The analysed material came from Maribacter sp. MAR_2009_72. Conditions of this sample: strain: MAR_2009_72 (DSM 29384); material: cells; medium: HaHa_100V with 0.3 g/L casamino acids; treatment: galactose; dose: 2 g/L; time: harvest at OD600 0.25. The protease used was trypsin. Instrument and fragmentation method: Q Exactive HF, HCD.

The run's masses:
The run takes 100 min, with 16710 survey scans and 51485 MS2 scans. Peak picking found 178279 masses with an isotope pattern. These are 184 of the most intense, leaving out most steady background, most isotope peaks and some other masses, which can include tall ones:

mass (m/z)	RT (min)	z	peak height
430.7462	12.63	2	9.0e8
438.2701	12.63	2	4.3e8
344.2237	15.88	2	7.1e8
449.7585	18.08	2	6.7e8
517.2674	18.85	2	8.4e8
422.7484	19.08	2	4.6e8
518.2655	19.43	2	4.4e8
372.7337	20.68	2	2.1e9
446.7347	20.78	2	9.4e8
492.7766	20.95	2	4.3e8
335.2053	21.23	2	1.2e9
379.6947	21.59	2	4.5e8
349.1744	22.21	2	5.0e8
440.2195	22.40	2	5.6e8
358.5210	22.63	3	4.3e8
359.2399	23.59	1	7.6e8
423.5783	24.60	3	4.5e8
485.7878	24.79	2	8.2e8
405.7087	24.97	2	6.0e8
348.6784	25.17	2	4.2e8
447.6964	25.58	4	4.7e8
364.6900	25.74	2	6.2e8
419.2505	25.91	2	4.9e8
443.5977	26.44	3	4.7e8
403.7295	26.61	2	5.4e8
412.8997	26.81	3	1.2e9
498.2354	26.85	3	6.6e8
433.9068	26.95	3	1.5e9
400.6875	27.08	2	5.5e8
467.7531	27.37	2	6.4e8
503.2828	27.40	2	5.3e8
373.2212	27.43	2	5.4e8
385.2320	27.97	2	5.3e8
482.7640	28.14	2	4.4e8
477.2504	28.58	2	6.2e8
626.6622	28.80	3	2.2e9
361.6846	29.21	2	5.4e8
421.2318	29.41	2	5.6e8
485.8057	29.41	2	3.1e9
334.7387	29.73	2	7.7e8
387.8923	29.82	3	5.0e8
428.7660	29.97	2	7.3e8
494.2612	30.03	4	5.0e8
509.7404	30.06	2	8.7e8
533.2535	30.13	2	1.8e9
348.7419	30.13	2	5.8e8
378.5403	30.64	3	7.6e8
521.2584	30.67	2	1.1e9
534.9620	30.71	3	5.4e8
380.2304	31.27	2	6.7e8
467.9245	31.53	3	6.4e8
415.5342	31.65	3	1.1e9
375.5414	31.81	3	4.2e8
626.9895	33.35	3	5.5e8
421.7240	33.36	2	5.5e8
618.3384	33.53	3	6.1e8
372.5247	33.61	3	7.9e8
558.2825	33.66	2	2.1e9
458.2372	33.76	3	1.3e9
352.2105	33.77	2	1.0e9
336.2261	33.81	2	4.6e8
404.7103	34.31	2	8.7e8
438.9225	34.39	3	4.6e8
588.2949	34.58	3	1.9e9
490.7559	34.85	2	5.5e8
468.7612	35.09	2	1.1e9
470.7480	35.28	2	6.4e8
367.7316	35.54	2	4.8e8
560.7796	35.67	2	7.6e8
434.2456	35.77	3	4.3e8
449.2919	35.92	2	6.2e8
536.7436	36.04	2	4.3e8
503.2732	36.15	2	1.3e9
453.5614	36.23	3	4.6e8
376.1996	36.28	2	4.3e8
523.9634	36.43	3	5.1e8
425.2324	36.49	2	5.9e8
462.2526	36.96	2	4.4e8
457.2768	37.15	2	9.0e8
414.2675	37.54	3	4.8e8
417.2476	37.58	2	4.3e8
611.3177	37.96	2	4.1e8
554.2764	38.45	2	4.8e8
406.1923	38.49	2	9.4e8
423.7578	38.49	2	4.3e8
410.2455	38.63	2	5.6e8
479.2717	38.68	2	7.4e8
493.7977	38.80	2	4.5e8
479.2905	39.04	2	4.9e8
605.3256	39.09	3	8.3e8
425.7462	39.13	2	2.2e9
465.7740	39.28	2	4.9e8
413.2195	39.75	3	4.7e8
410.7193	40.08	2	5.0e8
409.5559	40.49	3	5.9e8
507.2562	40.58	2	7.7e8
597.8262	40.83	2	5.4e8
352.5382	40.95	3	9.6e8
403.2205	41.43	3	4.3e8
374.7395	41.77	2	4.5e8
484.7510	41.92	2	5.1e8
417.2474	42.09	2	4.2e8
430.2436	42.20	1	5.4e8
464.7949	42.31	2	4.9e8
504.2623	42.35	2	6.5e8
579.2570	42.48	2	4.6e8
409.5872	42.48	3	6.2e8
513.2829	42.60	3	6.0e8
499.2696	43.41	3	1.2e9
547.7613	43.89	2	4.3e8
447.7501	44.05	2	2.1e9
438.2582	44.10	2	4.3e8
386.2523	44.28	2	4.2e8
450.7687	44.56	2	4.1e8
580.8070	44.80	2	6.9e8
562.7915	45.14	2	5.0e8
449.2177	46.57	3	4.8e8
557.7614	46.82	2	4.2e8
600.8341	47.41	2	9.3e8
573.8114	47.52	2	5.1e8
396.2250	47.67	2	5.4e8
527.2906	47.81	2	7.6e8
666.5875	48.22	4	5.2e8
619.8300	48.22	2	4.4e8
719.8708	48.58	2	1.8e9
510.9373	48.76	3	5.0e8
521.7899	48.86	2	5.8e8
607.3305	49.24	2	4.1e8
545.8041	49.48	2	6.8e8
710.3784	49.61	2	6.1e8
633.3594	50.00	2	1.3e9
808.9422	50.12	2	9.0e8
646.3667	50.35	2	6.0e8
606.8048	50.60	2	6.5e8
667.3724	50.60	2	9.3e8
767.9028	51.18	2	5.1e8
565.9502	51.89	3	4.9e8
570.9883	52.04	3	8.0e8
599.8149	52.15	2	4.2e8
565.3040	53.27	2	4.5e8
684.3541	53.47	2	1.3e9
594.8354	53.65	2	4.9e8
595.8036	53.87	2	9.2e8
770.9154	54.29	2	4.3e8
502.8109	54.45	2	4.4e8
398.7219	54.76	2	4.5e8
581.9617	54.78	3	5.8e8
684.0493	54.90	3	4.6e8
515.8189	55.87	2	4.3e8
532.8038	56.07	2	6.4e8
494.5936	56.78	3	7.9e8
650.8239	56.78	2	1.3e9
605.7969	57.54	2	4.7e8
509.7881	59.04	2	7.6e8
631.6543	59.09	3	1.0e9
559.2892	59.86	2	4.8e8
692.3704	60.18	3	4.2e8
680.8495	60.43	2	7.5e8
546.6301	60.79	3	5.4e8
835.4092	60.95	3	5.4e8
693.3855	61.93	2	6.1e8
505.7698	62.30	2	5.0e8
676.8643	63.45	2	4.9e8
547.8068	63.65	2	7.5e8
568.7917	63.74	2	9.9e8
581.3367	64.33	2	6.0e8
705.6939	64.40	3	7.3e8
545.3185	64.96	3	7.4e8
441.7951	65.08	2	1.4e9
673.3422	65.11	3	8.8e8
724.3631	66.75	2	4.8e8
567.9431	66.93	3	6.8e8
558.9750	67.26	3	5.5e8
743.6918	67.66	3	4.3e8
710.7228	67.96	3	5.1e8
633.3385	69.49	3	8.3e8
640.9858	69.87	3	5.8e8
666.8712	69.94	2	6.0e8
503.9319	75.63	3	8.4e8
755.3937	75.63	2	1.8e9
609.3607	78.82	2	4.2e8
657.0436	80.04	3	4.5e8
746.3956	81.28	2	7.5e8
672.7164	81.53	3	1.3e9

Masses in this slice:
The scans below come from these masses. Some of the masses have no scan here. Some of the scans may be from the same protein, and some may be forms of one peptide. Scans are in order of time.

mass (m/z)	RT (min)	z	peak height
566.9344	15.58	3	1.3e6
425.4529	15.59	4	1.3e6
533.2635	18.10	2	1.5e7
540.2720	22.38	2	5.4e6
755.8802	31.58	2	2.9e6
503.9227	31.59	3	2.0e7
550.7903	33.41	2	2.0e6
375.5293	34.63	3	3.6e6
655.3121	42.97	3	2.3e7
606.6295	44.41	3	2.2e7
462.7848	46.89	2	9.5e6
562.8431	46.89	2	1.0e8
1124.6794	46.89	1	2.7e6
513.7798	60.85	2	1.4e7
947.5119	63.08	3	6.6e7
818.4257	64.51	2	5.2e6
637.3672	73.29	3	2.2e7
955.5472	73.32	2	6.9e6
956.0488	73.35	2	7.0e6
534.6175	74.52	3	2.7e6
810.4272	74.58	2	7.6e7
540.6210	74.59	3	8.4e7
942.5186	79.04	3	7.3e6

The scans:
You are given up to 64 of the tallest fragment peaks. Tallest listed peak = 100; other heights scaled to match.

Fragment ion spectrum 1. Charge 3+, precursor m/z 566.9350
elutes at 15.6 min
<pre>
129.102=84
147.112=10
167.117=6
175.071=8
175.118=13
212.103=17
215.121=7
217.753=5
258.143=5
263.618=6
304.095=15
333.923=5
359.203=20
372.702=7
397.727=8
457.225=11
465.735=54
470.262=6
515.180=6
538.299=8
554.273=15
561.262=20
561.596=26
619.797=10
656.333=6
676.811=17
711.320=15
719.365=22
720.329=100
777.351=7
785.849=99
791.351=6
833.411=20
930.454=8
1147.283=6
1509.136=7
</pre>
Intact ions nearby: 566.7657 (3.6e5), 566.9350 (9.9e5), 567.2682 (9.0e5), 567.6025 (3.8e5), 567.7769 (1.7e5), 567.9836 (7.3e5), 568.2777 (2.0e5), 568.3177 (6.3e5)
Putative peptide: KMSNMSTSDRVEASR
Posterior probability: 99%
Not ruled out: nothing close
Peaks accounted for:
- 175.118: y1
- 359.203: y6 2+
- 554.273: y10 2+
- 561.262: parent-NH3 3+
- 561.596: parent-NH3 3+ iso1
- 619.797: y11 2+
- 676.811: y12 2+
- 711.320: y13-H2O 2+
- 720.329: y13 2+
- 785.849: y14 2+

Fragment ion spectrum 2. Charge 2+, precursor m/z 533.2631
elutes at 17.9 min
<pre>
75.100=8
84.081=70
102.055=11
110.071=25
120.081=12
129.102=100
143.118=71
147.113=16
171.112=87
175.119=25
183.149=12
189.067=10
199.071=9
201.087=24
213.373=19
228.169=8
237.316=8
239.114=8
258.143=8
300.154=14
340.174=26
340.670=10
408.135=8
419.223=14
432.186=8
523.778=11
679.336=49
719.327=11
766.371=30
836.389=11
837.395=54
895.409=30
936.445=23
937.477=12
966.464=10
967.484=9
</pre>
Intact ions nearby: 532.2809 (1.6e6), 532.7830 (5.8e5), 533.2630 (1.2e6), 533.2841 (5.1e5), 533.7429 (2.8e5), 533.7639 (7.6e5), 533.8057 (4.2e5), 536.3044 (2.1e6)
Putative peptide: VAESPYGNTK
Posterior probability: 99%
Not ruled out: nothing close
Peaks accounted for:
- 84.081: immonium K-NH3
- 102.055: immonium E
- 129.102: y1-H2O
- 143.118: a2
- 147.113: y1
- 171.112: b2
- 201.087: internal AE
- 300.154: b3
- 340.174: y6 2+
- 419.223: y4
- 432.186: internal PYGN
- 679.336: y6
- 766.371: y7
- 895.409: y8
- 966.464: y9

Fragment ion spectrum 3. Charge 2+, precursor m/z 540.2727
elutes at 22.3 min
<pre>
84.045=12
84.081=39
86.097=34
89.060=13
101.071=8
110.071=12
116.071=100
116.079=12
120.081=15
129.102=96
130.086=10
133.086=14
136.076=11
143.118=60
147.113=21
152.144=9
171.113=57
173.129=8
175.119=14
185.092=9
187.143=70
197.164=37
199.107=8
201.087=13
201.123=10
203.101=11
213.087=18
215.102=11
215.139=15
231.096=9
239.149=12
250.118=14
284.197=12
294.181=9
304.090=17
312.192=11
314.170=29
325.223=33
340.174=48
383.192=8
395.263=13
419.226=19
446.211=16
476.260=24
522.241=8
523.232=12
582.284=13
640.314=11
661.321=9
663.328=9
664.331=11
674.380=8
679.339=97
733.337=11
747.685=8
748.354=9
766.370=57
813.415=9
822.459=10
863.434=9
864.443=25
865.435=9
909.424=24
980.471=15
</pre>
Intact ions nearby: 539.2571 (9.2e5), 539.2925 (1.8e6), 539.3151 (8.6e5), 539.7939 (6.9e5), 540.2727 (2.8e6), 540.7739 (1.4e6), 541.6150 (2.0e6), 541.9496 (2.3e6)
Against scan 2, the neutral mass is about 14.02 Da heavier. Shared peaks include scan 2's b2, y1, y4, y6, y6 2+ and y7. Moved by the same mass: that scan's b3 to 314.170, y8 to 909.424, y9 to 980.471.
Putative peptide: VAE(me)SPYGNTK
Posterior probability: 90%
Not ruled out: nothing close
Peaks accounted for:
- 84.081: immonium K-NH3
- 129.102: y1-H2O
- 130.086: y1-NH3
- 136.076: immonium Y
- 143.118: a2
- 147.113: y1
- 171.113: b2
- 314.170: b3
- 340.174: y6 2+
- 383.192: b4-H2O
- 419.226: y4
- 446.211: y8-H2O 2+
- 582.284: y5
- 661.321: b6
- 679.339: y6
- 748.354: y7-H2O
- 766.370: y7
- 909.424: y8
- 980.471: y9

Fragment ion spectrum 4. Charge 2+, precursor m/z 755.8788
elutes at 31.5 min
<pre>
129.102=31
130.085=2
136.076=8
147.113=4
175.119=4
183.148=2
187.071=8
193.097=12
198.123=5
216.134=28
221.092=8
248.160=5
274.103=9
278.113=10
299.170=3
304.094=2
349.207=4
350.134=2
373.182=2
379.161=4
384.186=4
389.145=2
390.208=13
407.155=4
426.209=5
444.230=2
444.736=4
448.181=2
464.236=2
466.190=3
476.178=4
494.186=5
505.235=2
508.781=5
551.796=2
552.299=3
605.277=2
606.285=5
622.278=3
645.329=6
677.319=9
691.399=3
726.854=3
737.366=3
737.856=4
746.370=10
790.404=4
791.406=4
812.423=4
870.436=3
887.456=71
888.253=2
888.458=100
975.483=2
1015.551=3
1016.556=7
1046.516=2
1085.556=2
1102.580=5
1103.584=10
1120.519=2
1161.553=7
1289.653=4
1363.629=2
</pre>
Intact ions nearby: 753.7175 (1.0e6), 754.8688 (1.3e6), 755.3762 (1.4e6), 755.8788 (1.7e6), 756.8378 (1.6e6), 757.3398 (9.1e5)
Putative peptide: RPGDITTAYADTTK at M+1
Posterior probability: 90%
Not ruled out: nothing close
Peaks accounted for:
- 129.102: y1-H2O
- 130.085: y1-NH3
- 136.076: immonium Y
- 147.113: y1
- 248.160: y2
- 349.207: y3
- 426.209: b4
- 464.236: y4
- 677.319: y13 2+
- 746.370: parent-H2O 2+
- 812.423: b8
- 975.483: b9
- 1046.516: b10
- 1161.553: b11
- 1363.629: b13

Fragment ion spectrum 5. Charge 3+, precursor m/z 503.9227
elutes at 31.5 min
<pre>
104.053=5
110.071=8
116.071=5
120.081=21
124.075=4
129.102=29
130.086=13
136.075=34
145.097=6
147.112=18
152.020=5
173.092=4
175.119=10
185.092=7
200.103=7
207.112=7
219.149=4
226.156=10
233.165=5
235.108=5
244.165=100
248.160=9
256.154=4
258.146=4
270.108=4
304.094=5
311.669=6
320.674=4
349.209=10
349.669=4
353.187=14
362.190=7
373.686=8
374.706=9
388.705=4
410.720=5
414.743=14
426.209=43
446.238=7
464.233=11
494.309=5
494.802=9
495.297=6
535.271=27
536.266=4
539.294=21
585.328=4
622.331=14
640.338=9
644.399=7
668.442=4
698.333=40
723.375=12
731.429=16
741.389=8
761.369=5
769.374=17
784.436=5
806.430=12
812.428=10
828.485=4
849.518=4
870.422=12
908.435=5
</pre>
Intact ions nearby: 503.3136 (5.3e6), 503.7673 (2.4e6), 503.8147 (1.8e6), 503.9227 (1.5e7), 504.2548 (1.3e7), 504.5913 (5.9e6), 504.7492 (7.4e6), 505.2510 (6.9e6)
Putative peptide: RPGDITTAYADTTK
Posterior probability: 99%
Not ruled out: nothing close
Peaks accounted for:
- 116.071: y2-NH3 2+
- 129.102: y1-H2O
- 130.086: y1-NH3
- 136.075: immonium Y
- 145.097: internal TA-CO
- 147.112: y1
- 173.092: internal TA
- 207.112: internal AY-CO
- 235.108: internal AY
- 248.160: y2
- 270.108: internal PGD
- 311.669: b6-H2O 2+
- 320.674: b6 2+
- 349.209: y3
- 349.669: y6 2+
- 362.190: b7-H2O 2+
- 426.209: b4
- 464.233: y4
- 535.271: y5
- 539.294: b5
- 622.331: b6-H2O
- 640.338: b6
- 698.333: y6
- 723.375: b7-H2O
- 741.389: b7
- 769.374: y7
- 812.428: b8
- 870.422: y8

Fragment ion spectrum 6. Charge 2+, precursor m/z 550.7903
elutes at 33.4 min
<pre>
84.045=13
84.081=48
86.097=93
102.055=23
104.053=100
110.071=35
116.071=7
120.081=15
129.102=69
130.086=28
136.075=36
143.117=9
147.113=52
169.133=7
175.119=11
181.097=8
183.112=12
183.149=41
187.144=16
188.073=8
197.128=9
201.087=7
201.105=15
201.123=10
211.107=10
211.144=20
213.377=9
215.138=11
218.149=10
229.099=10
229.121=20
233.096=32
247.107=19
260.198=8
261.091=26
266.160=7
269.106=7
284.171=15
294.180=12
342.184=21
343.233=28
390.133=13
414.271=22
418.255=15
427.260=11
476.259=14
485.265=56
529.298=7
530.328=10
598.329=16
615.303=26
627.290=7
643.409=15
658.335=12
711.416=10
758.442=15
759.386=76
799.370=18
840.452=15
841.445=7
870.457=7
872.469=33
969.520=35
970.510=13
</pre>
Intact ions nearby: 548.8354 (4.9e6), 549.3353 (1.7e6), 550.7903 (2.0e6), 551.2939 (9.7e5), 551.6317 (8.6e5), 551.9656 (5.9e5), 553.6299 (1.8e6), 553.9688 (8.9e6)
Putative peptide: MPITEDAPVK
Posterior probability: 90%
Not ruled out: nothing close
Peaks accounted for:
- 84.045: immonium E-H2O
- 84.081: immonium K-NH3
- 86.097: immonium L/I
- 102.055: immonium E
- 104.053: immonium M
- 129.102: y1-H2O
- 130.086: y1-NH3
- 147.113: y1
- 169.133: internal PV-CO
- 183.149: internal PI-CO
- 187.144: internal IT-CO
- 197.128: internal PV
- 201.105: a2
- 211.144: internal PI
- 215.138: internal IT
- 229.099: b2
- 342.184: b3
- 343.233: y3
- 414.271: y4
- 476.259: y9-H2O 2+
- 485.265: y9 2+
- 529.298: y5
- 658.335: y6
- 759.386: y7
- 872.469: y8
- 969.520: y9

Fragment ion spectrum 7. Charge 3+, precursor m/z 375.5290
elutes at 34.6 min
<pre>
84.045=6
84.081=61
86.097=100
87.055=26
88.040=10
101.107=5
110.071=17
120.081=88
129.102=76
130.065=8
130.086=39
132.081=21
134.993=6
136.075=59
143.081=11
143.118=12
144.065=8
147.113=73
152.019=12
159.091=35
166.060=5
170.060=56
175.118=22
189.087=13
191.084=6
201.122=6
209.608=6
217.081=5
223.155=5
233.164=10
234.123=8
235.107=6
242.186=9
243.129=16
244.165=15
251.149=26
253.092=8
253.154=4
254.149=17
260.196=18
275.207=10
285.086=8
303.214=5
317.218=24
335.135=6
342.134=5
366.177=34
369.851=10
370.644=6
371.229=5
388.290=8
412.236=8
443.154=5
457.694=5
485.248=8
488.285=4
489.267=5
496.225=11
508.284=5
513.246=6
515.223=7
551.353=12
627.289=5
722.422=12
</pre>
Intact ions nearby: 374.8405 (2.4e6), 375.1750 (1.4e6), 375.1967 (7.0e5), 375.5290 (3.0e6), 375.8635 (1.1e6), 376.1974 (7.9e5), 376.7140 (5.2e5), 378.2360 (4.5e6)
Putative peptide: WDTGNYLKK
Posterior probability: 99%
Not ruled out: nothing close
Peaks accounted for:
- 84.081: immonium K-NH3
- 86.097: immonium L/I
- 87.055: immonium N
- 88.040: immonium D
- 101.107: immonium K
- 129.102: y1-H2O
- 130.086: y1-NH3
- 136.075: immonium Y
- 147.113: y1
- 159.091: immonium W
- 275.207: y2
- 335.135: internal GNY
- 369.851: parent-NH3 3+
- 388.290: y3
- 412.236: y7 2+
- 551.353: y4
- 722.422: y6

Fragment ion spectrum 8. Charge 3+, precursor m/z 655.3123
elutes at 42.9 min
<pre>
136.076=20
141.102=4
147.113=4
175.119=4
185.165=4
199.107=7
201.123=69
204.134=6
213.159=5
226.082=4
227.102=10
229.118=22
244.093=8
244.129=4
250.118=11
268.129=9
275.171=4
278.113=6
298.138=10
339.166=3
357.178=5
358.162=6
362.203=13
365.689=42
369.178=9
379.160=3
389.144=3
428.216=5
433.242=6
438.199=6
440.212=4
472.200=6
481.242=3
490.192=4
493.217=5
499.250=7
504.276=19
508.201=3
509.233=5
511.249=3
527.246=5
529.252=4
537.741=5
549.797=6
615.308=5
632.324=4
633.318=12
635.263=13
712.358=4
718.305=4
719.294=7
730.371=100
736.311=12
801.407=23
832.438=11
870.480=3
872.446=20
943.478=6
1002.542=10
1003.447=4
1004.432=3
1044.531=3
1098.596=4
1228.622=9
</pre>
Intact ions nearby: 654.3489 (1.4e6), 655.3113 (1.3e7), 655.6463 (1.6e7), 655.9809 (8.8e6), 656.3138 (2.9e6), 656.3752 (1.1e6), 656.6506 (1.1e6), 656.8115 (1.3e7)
Putative peptide: no peptide assigned

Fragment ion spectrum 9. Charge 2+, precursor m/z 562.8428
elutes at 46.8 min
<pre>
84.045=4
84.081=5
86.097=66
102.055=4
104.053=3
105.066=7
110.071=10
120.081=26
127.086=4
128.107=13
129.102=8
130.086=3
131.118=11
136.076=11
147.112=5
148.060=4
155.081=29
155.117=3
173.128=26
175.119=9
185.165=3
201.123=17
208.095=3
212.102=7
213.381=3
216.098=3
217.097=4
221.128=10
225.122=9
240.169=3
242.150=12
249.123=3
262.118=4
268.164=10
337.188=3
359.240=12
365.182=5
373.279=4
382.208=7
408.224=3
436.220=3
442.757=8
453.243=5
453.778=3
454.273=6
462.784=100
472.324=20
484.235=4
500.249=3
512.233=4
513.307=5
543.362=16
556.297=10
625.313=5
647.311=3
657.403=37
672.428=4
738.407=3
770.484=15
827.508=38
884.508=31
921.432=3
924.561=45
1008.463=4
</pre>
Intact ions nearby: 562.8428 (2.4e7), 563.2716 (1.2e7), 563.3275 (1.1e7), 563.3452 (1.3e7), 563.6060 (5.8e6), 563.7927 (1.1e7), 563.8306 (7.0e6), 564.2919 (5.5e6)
Putative peptide: VTPGLNAIALR
Posterior probability: 99%
Not ruled out: nothing close
Peaks accounted for:
- 86.097: immonium L/I
- 127.086: internal PG-CO
- 155.081: internal PG
- 173.128: a2
- 175.119: y1
- 201.123: b2
- 268.164: internal PGL
- 337.188: b4-H2O
- 359.240: y3
- 382.208: internal PGLN
- 453.243: internal PGLNA
- 454.273: y9-NH3 2+
- 462.784: y9 2+
- 472.324: y4
- 513.307: y10 2+
- 543.362: y5
- 657.403: y6
- 770.484: y7
- 827.508: y8
- 924.561: y9

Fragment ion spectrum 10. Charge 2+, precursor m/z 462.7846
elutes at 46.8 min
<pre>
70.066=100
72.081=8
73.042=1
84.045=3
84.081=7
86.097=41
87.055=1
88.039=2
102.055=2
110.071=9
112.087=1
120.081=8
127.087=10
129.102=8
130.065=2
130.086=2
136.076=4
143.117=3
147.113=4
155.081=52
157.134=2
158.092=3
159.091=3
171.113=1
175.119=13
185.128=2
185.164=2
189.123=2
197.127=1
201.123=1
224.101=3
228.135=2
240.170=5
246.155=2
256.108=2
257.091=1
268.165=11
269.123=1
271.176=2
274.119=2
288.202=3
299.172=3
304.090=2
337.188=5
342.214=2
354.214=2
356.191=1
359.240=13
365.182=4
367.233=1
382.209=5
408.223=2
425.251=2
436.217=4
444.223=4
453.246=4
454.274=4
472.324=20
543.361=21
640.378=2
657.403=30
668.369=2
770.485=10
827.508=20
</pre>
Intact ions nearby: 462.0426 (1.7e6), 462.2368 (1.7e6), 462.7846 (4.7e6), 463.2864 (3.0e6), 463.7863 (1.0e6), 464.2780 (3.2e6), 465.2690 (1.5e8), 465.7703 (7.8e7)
Compared with scan 9, this peptide measures about 200.12 Da lighter. The two peak together, so the shorter may have broken off the longer in the ion source. Recurring here: that scan's y1, y3, y4, y5, y6, y7 and y8.
Putative peptide: PGLNAIALR
Posterior probability: 99%
Not ruled out: nothing close
Peaks accounted for:
- 70.066: immonium P
- 86.097: immonium L/I
- 87.055: immonium N
- 112.087: immonium R-NH3
- 127.087: a2
- 143.117: internal GL-CO
- 155.081: b2
- 157.134: internal AI-CO
- 158.092: y1-NH3
- 171.113: internal GL
- 175.119: y1
- 185.128: internal AI
- 228.135: internal LN
- 240.170: a3
- 268.165: b3
- 271.176: y2-NH3
- 288.202: y2
- 299.172: internal LNA
- 342.214: y3-NH3
- 354.214: a4
- 356.191: internal GLNA
- 359.240: y3
- 365.182: b4-NH3
- 382.209: b4
- 425.251: a5
- 436.217: b5-NH3
- 453.246: b5
- 454.274: parent-NH3 2+
- 472.324: y4
- 543.361: y5
- 640.378: y6-NH3
- 657.403: y6
- 770.485: y7
- 827.508: y8

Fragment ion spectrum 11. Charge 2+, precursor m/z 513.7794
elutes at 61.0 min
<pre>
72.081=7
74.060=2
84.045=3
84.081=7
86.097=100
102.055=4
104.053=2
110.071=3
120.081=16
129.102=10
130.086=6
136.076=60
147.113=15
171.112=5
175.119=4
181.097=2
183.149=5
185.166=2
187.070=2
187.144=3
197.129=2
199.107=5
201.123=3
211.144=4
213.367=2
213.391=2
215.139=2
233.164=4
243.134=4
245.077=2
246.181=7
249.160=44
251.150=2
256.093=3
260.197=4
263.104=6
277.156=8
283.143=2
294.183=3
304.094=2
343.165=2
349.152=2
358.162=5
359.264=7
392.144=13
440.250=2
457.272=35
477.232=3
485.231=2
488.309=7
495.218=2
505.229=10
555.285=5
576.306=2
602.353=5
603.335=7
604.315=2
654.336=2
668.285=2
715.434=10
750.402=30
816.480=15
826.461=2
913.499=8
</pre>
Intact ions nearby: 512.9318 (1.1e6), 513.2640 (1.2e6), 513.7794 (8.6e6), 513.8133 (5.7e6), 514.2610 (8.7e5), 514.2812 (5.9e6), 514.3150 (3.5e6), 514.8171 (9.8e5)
Putative peptide: LYFDELVK
Posterior probability: 99%
Not ruled out: nothing close
Peaks accounted for:
- 72.081: immonium V
- 84.045: immonium E-H2O
- 84.081: immonium K-NH3
- 86.097: immonium L/I
- 102.055: immonium E
- 120.081: immonium F
- 129.102: y1-H2O
- 130.086: y1-NH3
- 136.076: immonium Y
- 147.113: y1
- 215.139: internal EL-CO
- 243.134: internal EL
- 245.077: internal DE
- 246.181: y2
- 249.160: a2
- 263.104: internal FD
- 277.156: b2
- 358.162: internal DEL
- 359.264: y3
- 392.144: internal FDE
- 488.309: y4
- 505.229: internal FDEL
- 603.335: y5
- 668.285: b5
- 750.402: y6

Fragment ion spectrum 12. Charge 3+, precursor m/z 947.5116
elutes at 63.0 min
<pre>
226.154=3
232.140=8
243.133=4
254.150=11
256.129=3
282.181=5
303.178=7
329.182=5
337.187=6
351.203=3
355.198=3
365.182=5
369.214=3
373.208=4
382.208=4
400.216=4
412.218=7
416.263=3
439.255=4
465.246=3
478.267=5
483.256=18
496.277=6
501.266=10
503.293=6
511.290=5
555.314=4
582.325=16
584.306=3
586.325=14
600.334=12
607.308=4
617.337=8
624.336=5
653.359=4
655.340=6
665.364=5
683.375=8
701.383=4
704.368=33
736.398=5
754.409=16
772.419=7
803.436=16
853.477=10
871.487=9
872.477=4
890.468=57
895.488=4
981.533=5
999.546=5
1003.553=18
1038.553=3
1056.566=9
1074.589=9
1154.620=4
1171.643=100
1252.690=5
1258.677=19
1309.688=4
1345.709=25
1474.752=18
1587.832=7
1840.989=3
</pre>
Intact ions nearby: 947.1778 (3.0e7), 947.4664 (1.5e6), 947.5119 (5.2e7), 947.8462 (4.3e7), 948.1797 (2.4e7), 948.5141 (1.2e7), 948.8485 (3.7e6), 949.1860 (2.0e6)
Putative peptide: unknown

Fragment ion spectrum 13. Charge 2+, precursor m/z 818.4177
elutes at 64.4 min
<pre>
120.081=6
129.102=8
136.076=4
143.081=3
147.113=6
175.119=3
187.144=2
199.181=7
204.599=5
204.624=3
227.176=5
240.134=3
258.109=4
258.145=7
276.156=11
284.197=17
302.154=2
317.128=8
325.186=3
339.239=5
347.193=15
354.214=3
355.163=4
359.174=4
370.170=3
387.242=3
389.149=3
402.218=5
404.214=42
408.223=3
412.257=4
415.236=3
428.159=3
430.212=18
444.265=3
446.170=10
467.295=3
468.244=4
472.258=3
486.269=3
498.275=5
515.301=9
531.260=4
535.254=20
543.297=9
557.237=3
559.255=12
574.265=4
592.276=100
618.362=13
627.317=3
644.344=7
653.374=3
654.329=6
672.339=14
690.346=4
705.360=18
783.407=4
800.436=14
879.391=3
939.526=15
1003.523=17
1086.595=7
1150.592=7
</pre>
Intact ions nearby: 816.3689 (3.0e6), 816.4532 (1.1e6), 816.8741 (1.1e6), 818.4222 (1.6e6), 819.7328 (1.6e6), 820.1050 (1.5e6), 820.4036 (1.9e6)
Putative peptide: AAETLFPTVVGM(ox)IDR
Posterior probability: 65%
Not ruled out: nothing close
Peaks accounted for:
- 120.081: immonium F
- 143.081: b2
- 175.119: y1
- 355.163: b4-H2O
- 468.244: b5-H2O
- 486.269: y4-CH4SO
- 939.526: y9-CH4SO
- 1003.523: y9
- 1086.595: y10-CH4SO
- 1150.592: y10

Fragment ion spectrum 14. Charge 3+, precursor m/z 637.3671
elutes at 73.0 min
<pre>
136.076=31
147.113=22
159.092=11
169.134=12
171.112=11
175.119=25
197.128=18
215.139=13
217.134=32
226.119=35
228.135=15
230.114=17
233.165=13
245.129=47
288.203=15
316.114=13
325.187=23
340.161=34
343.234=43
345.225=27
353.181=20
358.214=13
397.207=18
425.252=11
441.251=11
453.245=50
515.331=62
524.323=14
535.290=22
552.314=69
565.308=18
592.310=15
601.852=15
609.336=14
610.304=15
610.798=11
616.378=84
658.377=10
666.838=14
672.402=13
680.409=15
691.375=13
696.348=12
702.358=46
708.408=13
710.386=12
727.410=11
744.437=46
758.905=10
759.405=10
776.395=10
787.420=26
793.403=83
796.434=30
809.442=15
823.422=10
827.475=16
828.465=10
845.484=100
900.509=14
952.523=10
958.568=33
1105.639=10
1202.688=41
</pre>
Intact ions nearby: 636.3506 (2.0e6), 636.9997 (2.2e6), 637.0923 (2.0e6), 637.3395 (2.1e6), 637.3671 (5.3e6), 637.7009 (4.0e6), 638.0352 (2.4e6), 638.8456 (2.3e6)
Putative peptide: GVPQNLVPFITQTGIGLR
Posterior probability: 99%
Not ruled out: nothing close
Peaks accounted for:
- 175.119: y1
- 228.135: internal GIG
- 288.203: y2
- 325.187: internal VPQ
- 340.161: internal PQN
- 345.225: y3
- 358.214: internal PFI
- 453.245: internal PQNL
- 515.331: y5
- 552.314: internal PQNLV
- 592.310: b6-NH3
- 601.852: y11 2+
- 609.336: b6
- 616.378: y6
- 680.409: a7
- 691.375: b7-NH3
- 708.408: b7
- 727.410: y7-NH3
- 744.437: y7
- 827.475: y8-H2O
- 828.465: y8-NH3
- 845.484: y8
- 952.523: b9
- 958.568: y9
- 1105.639: y10
- 1202.688: y11

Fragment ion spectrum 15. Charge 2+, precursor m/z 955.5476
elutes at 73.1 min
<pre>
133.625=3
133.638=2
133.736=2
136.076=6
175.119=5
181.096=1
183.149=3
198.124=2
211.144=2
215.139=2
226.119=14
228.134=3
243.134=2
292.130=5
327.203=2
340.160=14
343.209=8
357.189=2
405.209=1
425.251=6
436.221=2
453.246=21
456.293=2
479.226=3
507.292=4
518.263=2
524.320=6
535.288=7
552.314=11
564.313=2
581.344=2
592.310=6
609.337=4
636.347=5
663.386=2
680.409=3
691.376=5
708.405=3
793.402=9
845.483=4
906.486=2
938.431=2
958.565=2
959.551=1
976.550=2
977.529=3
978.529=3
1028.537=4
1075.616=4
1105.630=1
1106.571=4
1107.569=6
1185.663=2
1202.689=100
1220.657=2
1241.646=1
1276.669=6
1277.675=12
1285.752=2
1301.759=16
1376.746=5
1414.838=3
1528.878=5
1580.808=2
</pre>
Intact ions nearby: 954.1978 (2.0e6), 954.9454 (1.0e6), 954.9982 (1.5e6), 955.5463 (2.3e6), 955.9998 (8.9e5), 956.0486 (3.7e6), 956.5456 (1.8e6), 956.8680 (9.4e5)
Same neutral mass as scan 14, at another charge and at about the same time. The peaks in common include scan 14's b6, b7, y1, y8, y9, y10 and y11.
Putative peptide: GVPQNLVPFITQTGIGLR
Posterior probability: 90%
Not ruled out: nothing close
Peaks accounted for:
- 175.119: y1
- 198.124: internal PQ-CO
- 215.139: internal IT
- 226.119: internal PQ
- 228.134: internal NL
- 327.203: internal NLV
- 340.160: internal PQN
- 453.246: internal PQNL
- 479.226: b5-NH3
- 552.314: internal PQNLV
- 581.344: a6
- 592.310: b6-NH3
- 609.337: b6
- 680.409: a7
- 691.376: b7-NH3
- 708.405: b7
- 845.483: y8
- 958.565: y9
- 1105.630: y10
- 1185.663: y11-NH3
- 1202.689: y11
- 1277.675: b12-NH3
- 1301.759: y12
- 1414.838: y13
- 1528.878: y14

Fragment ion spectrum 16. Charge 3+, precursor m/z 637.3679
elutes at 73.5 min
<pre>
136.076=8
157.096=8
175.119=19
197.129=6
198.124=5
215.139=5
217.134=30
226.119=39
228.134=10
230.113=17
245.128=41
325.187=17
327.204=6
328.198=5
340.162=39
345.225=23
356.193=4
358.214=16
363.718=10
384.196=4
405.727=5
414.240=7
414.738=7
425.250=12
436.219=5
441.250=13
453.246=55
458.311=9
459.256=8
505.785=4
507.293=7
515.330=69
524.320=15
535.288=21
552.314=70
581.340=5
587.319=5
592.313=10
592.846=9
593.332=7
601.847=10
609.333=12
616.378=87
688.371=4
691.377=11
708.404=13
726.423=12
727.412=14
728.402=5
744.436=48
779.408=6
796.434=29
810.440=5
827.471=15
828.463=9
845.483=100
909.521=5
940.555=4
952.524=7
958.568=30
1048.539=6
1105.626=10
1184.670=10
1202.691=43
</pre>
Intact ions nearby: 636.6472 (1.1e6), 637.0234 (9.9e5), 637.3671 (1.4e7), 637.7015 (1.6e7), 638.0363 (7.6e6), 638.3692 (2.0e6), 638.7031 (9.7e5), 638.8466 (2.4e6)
Same neutral mass as scan 15, at another charge and at about the same time. Recurring here: scan 15's b6, b7, y1, y8, y9, y10 and y11.
Putative peptide: GVPQNLVPFITQTGIGLR
Posterior probability: 99%
Not ruled out: nothing close
Peaks accounted for:
- 157.096: b2
- 175.119: y1
- 197.129: internal VP
- 198.124: internal PQ-CO
- 215.139: internal IT
- 217.134: internal PF-CO
- 226.119: internal PQ
- 228.134: internal NL
- 230.113: internal TQ
- 245.128: internal PF
- 325.187: internal VPQ
- 327.204: internal NLV
- 328.198: y3-NH3
- 340.162: internal PQN
- 345.225: y3
- 356.193: internal QNL
- 358.214: internal PFI
- 363.718: y7-H2O 2+
- 414.240: y8-H2O 2+
- 414.738: y8-H2O 2+ iso1
- 453.246: internal PQNL
- 458.311: y4
- 459.256: internal PFIT
- 515.330: y5
- 552.314: internal PQNLV
- 581.340: a6
- 587.319: internal PFITQ
- 592.313: b6-NH3
- 592.846: y11-H2O 2+
- 593.332: y11-NH3 2+
- 601.847: y11 2+
- 609.333: b6
- 616.378: y6
- 688.371: internal PFITQT
- 691.377: b7-NH3
- 708.404: b7
- 726.423: y7-H2O
- 727.412: y7-NH3
- 744.436: y7
- 827.471: y8-H2O
- 828.463: y8-NH3
- 845.483: y8
- 940.555: y9-H2O
- 952.524: b9
- 958.568: y9
- 1105.626: y10
- 1184.670: y11-H2O
- 1202.691: y11

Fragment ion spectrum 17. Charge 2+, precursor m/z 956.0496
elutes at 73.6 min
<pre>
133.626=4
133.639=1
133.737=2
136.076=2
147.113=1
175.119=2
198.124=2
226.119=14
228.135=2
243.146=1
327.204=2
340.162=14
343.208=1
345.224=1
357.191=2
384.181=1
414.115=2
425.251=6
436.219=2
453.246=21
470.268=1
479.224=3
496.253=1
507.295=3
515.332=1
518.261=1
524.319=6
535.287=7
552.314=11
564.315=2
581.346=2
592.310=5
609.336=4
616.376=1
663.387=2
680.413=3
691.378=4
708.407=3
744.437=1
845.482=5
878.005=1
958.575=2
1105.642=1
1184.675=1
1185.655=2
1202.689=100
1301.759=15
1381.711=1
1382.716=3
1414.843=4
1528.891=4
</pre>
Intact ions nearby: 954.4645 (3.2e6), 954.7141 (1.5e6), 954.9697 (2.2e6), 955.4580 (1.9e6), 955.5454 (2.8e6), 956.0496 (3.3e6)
Putative peptide: GVPQNLVPFITQTGIGLR at M+1
Posterior probability: 99%
Not ruled out: nothing close
Peaks accounted for:
- 175.119: y1
- 198.124: internal PQ-CO
- 226.119: internal PQ
- 228.135: internal NL
- 327.204: internal NLV
- 340.162: internal PQN
- 345.224: y3
- 453.246: internal PQNL
- 479.224: b5-NH3
- 496.253: b5
- 515.332: y5
- 552.314: internal PQNLV
- 592.310: b6-NH3
- 609.336: b6
- 616.376: y6
- 680.413: a7
- 691.378: b7-NH3
- 708.407: b7
- 744.437: y7
- 845.482: y8
- 958.575: y9
- 1105.642: y10
- 1184.675: y11-H2O
- 1185.655: y11-NH3
- 1202.689: y11
- 1301.759: y12
- 1414.843: y13
- 1528.891: y14

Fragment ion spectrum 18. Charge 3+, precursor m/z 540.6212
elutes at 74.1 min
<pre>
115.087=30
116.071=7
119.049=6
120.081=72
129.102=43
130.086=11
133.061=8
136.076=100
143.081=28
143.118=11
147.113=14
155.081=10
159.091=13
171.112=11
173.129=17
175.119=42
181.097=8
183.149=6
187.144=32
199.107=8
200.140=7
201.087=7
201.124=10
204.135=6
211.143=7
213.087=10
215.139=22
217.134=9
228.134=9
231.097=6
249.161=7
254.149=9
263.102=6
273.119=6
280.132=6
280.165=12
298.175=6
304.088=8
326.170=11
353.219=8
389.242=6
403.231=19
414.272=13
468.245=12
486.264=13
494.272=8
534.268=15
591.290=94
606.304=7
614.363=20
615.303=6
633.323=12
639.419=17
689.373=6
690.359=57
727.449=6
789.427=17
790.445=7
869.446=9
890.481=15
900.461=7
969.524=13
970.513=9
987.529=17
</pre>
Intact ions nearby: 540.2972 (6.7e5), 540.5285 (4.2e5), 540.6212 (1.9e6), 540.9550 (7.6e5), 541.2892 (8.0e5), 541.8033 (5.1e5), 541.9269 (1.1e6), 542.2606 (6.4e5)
Putative peptide: AAETLFPTVVGMIDR
Posterior probability: 99%
Not ruled out: nothing close
Peaks accounted for:
- 115.087: a2
- 120.081: immonium F
- 143.081: b2
- 171.112: internal PT-CO
- 173.129: internal TV-CO
- 175.119: y1
- 181.097: internal PT-H2O
- 187.144: internal TL-CO
- 199.107: internal PT
- 201.087: internal AE
- 201.124: internal TV
- 213.087: internal ET-H2O
- 215.139: internal TL
- 231.097: internal ET
- 273.119: y2-NH3
- 280.165: internal PTV-H2O
- 298.175: internal PTV
- 403.231: y3
- 468.245: b5-H2O
- 494.272: y9 2+
- 534.268: y4
- 591.290: y5
- 633.323: b6
- 690.359: y6
- 789.427: y7
- 890.481: y8
- 969.524: y9-H2O
- 970.513: y9-NH3
- 987.529: y9

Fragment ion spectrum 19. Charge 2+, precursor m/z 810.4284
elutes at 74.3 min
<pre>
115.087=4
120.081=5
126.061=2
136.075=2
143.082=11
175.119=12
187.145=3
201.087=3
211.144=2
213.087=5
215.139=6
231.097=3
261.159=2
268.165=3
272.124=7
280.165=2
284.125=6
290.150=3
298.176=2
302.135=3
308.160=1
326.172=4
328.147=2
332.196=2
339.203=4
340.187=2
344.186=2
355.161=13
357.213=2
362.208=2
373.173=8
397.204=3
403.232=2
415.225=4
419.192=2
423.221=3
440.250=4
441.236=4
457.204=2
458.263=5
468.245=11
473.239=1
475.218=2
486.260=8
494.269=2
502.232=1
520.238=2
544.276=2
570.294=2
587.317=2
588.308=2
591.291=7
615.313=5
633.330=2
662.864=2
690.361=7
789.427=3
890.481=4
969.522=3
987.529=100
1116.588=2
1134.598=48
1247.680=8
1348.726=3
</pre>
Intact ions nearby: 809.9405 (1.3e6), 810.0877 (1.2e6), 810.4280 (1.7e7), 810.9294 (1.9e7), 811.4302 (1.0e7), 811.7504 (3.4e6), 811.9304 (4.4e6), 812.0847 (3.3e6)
The same neutral mass as scan 18, at another charge and at about the same time. Recurring here: scan 18's y1, y3, y5, y6, y7, y8, y9 and y9 2+.
Putative peptide: AAETLFPTVVGMIDR
Posterior probability: 99%
Not ruled out: nothing close
Peaks accounted for:
- 115.087: a2
- 120.081: immonium F
- 143.082: b2
- 175.119: y1
- 187.145: internal TL-CO
- 201.087: internal AE
- 213.087: internal ET-H2O
- 215.139: internal TL
- 231.097: internal ET
- 261.159: internal LF
- 272.124: b3
- 280.165: internal PTV-H2O
- 284.125: internal AET-H2O
- 290.150: y2
- 298.176: internal PTV
- 302.135: internal AET
- 355.161: b4-H2O
- 357.213: internal TVVG
- 362.208: internal TLF
- 373.173: b4
- 403.232: y3
- 458.263: a5
- 468.245: b5-H2O
- 486.260: b5
- 494.269: y9 2+
- 591.291: y5
- 615.313: b6-H2O
- 633.330: b6
- 690.361: y6
- 789.427: y7
- 890.481: y8
- 969.522: y9-H2O
- 987.529: y9
- 1116.588: y10-H2O
- 1134.598: y10
- 1247.680: y11
- 1348.726: y12

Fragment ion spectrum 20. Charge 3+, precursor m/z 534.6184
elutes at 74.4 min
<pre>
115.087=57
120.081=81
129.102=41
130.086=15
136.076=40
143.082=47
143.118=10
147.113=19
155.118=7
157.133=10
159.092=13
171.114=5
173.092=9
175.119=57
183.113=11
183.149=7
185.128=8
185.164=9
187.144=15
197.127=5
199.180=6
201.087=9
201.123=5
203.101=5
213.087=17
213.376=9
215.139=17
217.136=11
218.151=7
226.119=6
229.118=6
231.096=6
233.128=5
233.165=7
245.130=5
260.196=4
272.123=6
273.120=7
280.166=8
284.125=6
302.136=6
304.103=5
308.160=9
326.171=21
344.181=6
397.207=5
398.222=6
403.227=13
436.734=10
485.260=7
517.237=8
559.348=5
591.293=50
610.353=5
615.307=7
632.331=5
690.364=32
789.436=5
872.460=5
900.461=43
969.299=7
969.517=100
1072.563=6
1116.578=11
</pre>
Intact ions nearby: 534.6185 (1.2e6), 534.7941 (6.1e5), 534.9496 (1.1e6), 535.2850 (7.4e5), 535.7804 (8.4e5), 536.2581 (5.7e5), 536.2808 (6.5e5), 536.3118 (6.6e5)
Compared with scan 18, the neutral mass is about 18.01 Da lighter. Recurring here: scan 18's b2, y1, y3, y5, y6 and y7. Moved by the same mass, divided by the ion's charge: scan 18's y8 to 872.460, y9 to 969.517, y9 2+ to 485.260.
Putative peptide: AAETLFPT(-h2o)VVGMIDR
Posterior probability: 90%
Not ruled out: nothing close
Peaks accounted for:
- 115.087: a2
- 120.081: immonium F
- 143.082: b2
- 155.118: internal T(-h2o)V-CO
- 173.092: internal AE-CO
- 175.119: y1
- 183.113: internal T(-h2o)V
- 187.144: internal TL-CO
- 197.127: internal TL-H2O
- 201.087: internal AE
- 201.123: internal ID-CO
- 203.101: internal ET-CO
- 213.087: internal ET-H2O
- 215.139: internal TL
- 229.118: internal ID
- 231.096: internal ET
- 245.130: internal FP
- 272.123: b3
- 273.120: y2-NH3
- 280.166: internal PT(-h2o)V
- 284.125: internal AET-H2O
- 302.136: internal AET
- 326.171: internal ETL-H2O
- 344.181: internal ETL
- 403.227: y3
- 436.734: y8 2+
- 485.260: y9 2+
- 517.237: y4-NH3
- 591.293: y5
- 615.307: b6-H2O
- 690.364: y6
- 789.436: y7
- 872.460: y8
- 969.517: y9
- 1116.578: y10

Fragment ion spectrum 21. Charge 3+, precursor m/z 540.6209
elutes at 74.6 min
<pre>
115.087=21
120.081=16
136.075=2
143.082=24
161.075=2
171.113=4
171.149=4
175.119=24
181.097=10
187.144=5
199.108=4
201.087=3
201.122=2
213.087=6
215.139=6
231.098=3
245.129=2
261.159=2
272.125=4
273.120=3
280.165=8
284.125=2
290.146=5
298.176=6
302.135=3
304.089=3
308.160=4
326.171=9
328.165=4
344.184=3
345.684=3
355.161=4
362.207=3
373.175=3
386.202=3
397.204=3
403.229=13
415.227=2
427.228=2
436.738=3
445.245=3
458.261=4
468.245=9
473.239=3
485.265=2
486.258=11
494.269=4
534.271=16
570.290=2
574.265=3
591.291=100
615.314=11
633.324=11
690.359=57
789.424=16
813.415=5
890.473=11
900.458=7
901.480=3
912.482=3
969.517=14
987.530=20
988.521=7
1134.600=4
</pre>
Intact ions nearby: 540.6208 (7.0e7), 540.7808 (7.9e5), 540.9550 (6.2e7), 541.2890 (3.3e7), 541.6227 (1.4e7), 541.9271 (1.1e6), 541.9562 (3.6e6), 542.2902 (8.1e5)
Same precursor as scan 18. Recurring here: that scan's y3, y4, y5, y6, y7, y8, y9 and y9 2+.
Putative peptide: AAETLFPTVVGMIDR
Posterior probability: 99%
Not ruled out: nothing close
Peaks accounted for:
- 115.087: a2
- 120.081: immonium F
- 143.082: b2
- 171.113: internal PT-CO
- 175.119: y1
- 181.097: internal PT-H2O
- 187.144: internal TL-CO
- 199.108: internal PT
- 201.087: internal AE
- 201.122: internal TV
- 213.087: internal ET-H2O
- 215.139: internal TL
- 231.098: internal ET
- 245.129: internal FP
- 261.159: internal LF
- 272.125: b3
- 273.120: y2-NH3
- 280.165: internal PTV-H2O
- 284.125: internal AET-H2O
- 290.146: y2
- 298.176: internal PTV
- 302.135: internal AET
- 326.171: internal ETL-H2O
- 344.184: internal ETL
- 345.684: y6 2+
- 355.161: b4-H2O
- 362.207: internal TLF
- 373.175: b4
- 386.202: y3-NH3
- 403.229: y3
- 436.738: y8-H2O 2+
- 445.245: internal FPTV
- 458.261: a5
- 468.245: b5-H2O
- 485.265: y9-H2O 2+
- 486.258: b5
- 494.269: y9 2+
- 534.271: y4
- 574.265: y5-NH3
- 591.291: y5
- 615.314: b6-H2O
- 633.324: b6
- 690.359: y6
- 789.424: y7
- 813.415: b8-H2O
- 890.473: y8
- 912.482: b9-H2O
- 969.517: y9-H2O
- 987.530: y9
- 1134.600: y10

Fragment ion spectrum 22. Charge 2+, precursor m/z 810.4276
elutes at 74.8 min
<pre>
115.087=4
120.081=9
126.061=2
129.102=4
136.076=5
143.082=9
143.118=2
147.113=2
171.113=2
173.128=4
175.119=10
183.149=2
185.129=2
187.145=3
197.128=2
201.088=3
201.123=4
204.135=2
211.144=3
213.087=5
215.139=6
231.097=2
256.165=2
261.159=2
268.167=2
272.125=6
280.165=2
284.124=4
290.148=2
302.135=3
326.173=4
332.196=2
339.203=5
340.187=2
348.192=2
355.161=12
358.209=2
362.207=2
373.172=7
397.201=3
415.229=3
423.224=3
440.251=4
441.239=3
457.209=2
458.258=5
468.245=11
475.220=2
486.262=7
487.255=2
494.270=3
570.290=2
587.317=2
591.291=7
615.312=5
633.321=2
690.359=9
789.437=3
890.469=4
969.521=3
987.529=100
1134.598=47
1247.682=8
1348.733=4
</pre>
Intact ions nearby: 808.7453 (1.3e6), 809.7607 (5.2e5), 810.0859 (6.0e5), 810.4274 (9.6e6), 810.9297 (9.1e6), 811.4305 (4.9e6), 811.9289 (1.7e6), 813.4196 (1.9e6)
Same neutral mass as scan 21, in a different charge state and at about the same time. The peaks in common include scan 21's y2, y5, y6, y7, y8, y9, y9 2+ and y10.
Putative peptide: AAETLFPTVVGMIDR
Posterior probability: 99%
Not ruled out: nothing close
Peaks accounted for:
- 115.087: a2
- 120.081: immonium F
- 143.082: b2
- 173.128: internal TV-CO
- 175.119: y1
- 187.145: internal TL-CO
- 197.128: internal TL-H2O
- 201.088: internal AE
- 201.123: internal TV
- 213.087: internal ET-H2O
- 215.139: internal TL
- 231.097: internal ET
- 256.165: internal VVG
- 261.159: internal LF
- 272.125: b3
- 284.124: internal AET-H2O
- 290.148: y2
- 302.135: internal AET
- 355.161: b4-H2O
- 362.207: internal TLF
- 373.172: b4
- 458.258: a5
- 468.245: b5-H2O
- 486.262: b5
- 494.270: y9 2+
- 591.291: y5
- 615.312: b6-H2O
- 633.321: b6
- 690.359: y6
- 789.437: y7
- 890.469: y8
- 969.521: y9-H2O
- 987.529: y9
- 1134.598: y10
- 1247.682: y11
- 1348.733: y12

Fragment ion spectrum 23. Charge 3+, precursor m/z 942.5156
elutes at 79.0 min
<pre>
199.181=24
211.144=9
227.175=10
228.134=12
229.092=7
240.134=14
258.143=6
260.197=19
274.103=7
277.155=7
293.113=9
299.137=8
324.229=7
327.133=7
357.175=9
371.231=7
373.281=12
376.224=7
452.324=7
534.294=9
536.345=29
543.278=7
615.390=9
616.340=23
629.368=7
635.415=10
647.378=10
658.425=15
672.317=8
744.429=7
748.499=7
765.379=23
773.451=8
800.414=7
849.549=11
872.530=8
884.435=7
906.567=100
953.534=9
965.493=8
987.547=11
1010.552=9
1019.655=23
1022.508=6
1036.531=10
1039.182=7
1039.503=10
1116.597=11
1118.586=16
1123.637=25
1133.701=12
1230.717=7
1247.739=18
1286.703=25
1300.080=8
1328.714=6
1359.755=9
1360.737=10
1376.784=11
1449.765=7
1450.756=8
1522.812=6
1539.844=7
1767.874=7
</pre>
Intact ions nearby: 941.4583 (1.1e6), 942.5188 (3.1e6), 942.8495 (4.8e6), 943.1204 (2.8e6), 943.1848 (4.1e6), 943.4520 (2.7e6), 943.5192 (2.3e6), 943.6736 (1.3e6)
Putative peptide: AVGESVEKPLLYYENNIGTLVYILK
Posterior probability: 99%
Not ruled out: nothing close
Peaks accounted for:
- 199.181: internal LL-CO
- 211.144: internal PL
- 227.175: internal LL
- 228.134: b3
- 229.092: internal NN
- 240.134: internal EK-H2O
- 258.143: internal EK
- 260.197: y2
- 274.103: internal GES
- 277.155: internal LY
- 293.113: internal YE
- 299.137: internal YY-CO
- 324.229: internal PLL
- 327.133: internal YY
- 357.175: b4
- 371.231: internal GTLV
- 373.281: y3
- 376.224: internal LVY
- 452.324: internal KPLL
- 536.345: y4
- 543.278: b6
- 635.415: y5
- 672.317: b7
- 748.499: y6
- 800.414: b8
- 849.549: y7
- 906.567: y8
- 1010.552: b10
- 1019.655: y9
- 1123.637: b11
- 1133.701: y10
- 1230.717: y11-NH3
- 1247.739: y11
- 1286.703: b12
- 1359.755: y12-NH3
- 1376.784: y12
- 1449.765: b13
- 1450.756: b13 iso1
- 1522.812: y13-NH3
- 1539.844: y13

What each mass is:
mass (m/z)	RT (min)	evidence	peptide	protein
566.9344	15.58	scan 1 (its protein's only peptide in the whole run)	KMSNMSTSDRVEASR	Uncharacterized protein (A0A1H4P3M5) (rests on one peptide)
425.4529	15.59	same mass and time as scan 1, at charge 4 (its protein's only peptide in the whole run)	KMSNMSTSDRVEASR	Uncharacterized protein (A0A1H4P3M5) (rests on one peptide)
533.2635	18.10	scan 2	VAESPYGNTK	UDP-glucose 4-epimerase (A0ABY0UST8)
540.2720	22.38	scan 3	VAE(me)SPYGNTK	UDP-glucose 4-epimerase (A0ABY0UST8)
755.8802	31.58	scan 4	RPGDITTAYADTTK at M+1	UDP-glucose 4-epimerase (A0ABY0UST8)
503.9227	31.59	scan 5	RPGDITTAYADTTK	UDP-glucose 4-epimerase (A0ABY0UST8)
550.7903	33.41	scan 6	MPITEDAPVK	UDP-glucose 4-epimerase (A0ABY0UST8)
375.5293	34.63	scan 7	WDTGNYLKK	Ig-like domain-containing protein (A0ABU7IR98)
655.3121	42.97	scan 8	unlabelled	-
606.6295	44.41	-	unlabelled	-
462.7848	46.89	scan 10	PGLNAIALR	UDP-glucose 4-epimerase (A0ABY0UST8)
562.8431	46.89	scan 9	VTPGLNAIALR	UDP-glucose 4-epimerase (A0ABY0UST8)
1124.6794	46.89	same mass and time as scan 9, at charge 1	VTPGLNAIALR	UDP-glucose 4-epimerase (A0ABY0UST8)
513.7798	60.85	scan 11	LYFDELVK	Ig-like domain-containing protein (A0ABU7IR98)
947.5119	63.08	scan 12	unlabelled	-
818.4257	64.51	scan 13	AAETLFPTVVGM(ox)IDR (uncertain)	-
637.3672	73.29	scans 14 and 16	GVPQNLVPFITQTGIGLR	UDP-glucose 4-epimerase (A0ABY0UST8)
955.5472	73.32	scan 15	GVPQNLVPFITQTGIGLR	UDP-glucose 4-epimerase (A0ABY0UST8)
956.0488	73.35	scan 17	GVPQNLVPFITQTGIGLR at M+1	UDP-glucose 4-epimerase (A0ABY0UST8)
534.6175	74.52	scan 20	AAETLFPT(-h2o)VVGMIDR	-
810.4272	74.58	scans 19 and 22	AAETLFPTVVGMIDR	-
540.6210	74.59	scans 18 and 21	AAETLFPTVVGMIDR	-
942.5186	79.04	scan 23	AVGESVEKPLLYYENNIGTLVYILK	UDP-glucose 4-epimerase (A0ABY0UST8)

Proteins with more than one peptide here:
- Scans 2, 3, 4, 5, 6, 9, 10, 14, 15, 16, 17 and 23: 7 peptides of UDP-glucose 4-epimerase (SAMN05192545_2848, A0ABY0UST8, Maribacter dokdonensis). These scans cover residues 86-110, 135-154, 167-177, 196-213 and 296-309 of its 338 residues.
- Scans 7 and 11: 2 peptides of Ig-like domain-containing protein (V1I91_05400, A0ABU7IR98, Maribacter cobaltidurans). These scans cover residues 58-65 and 501-509 of its 538 residues.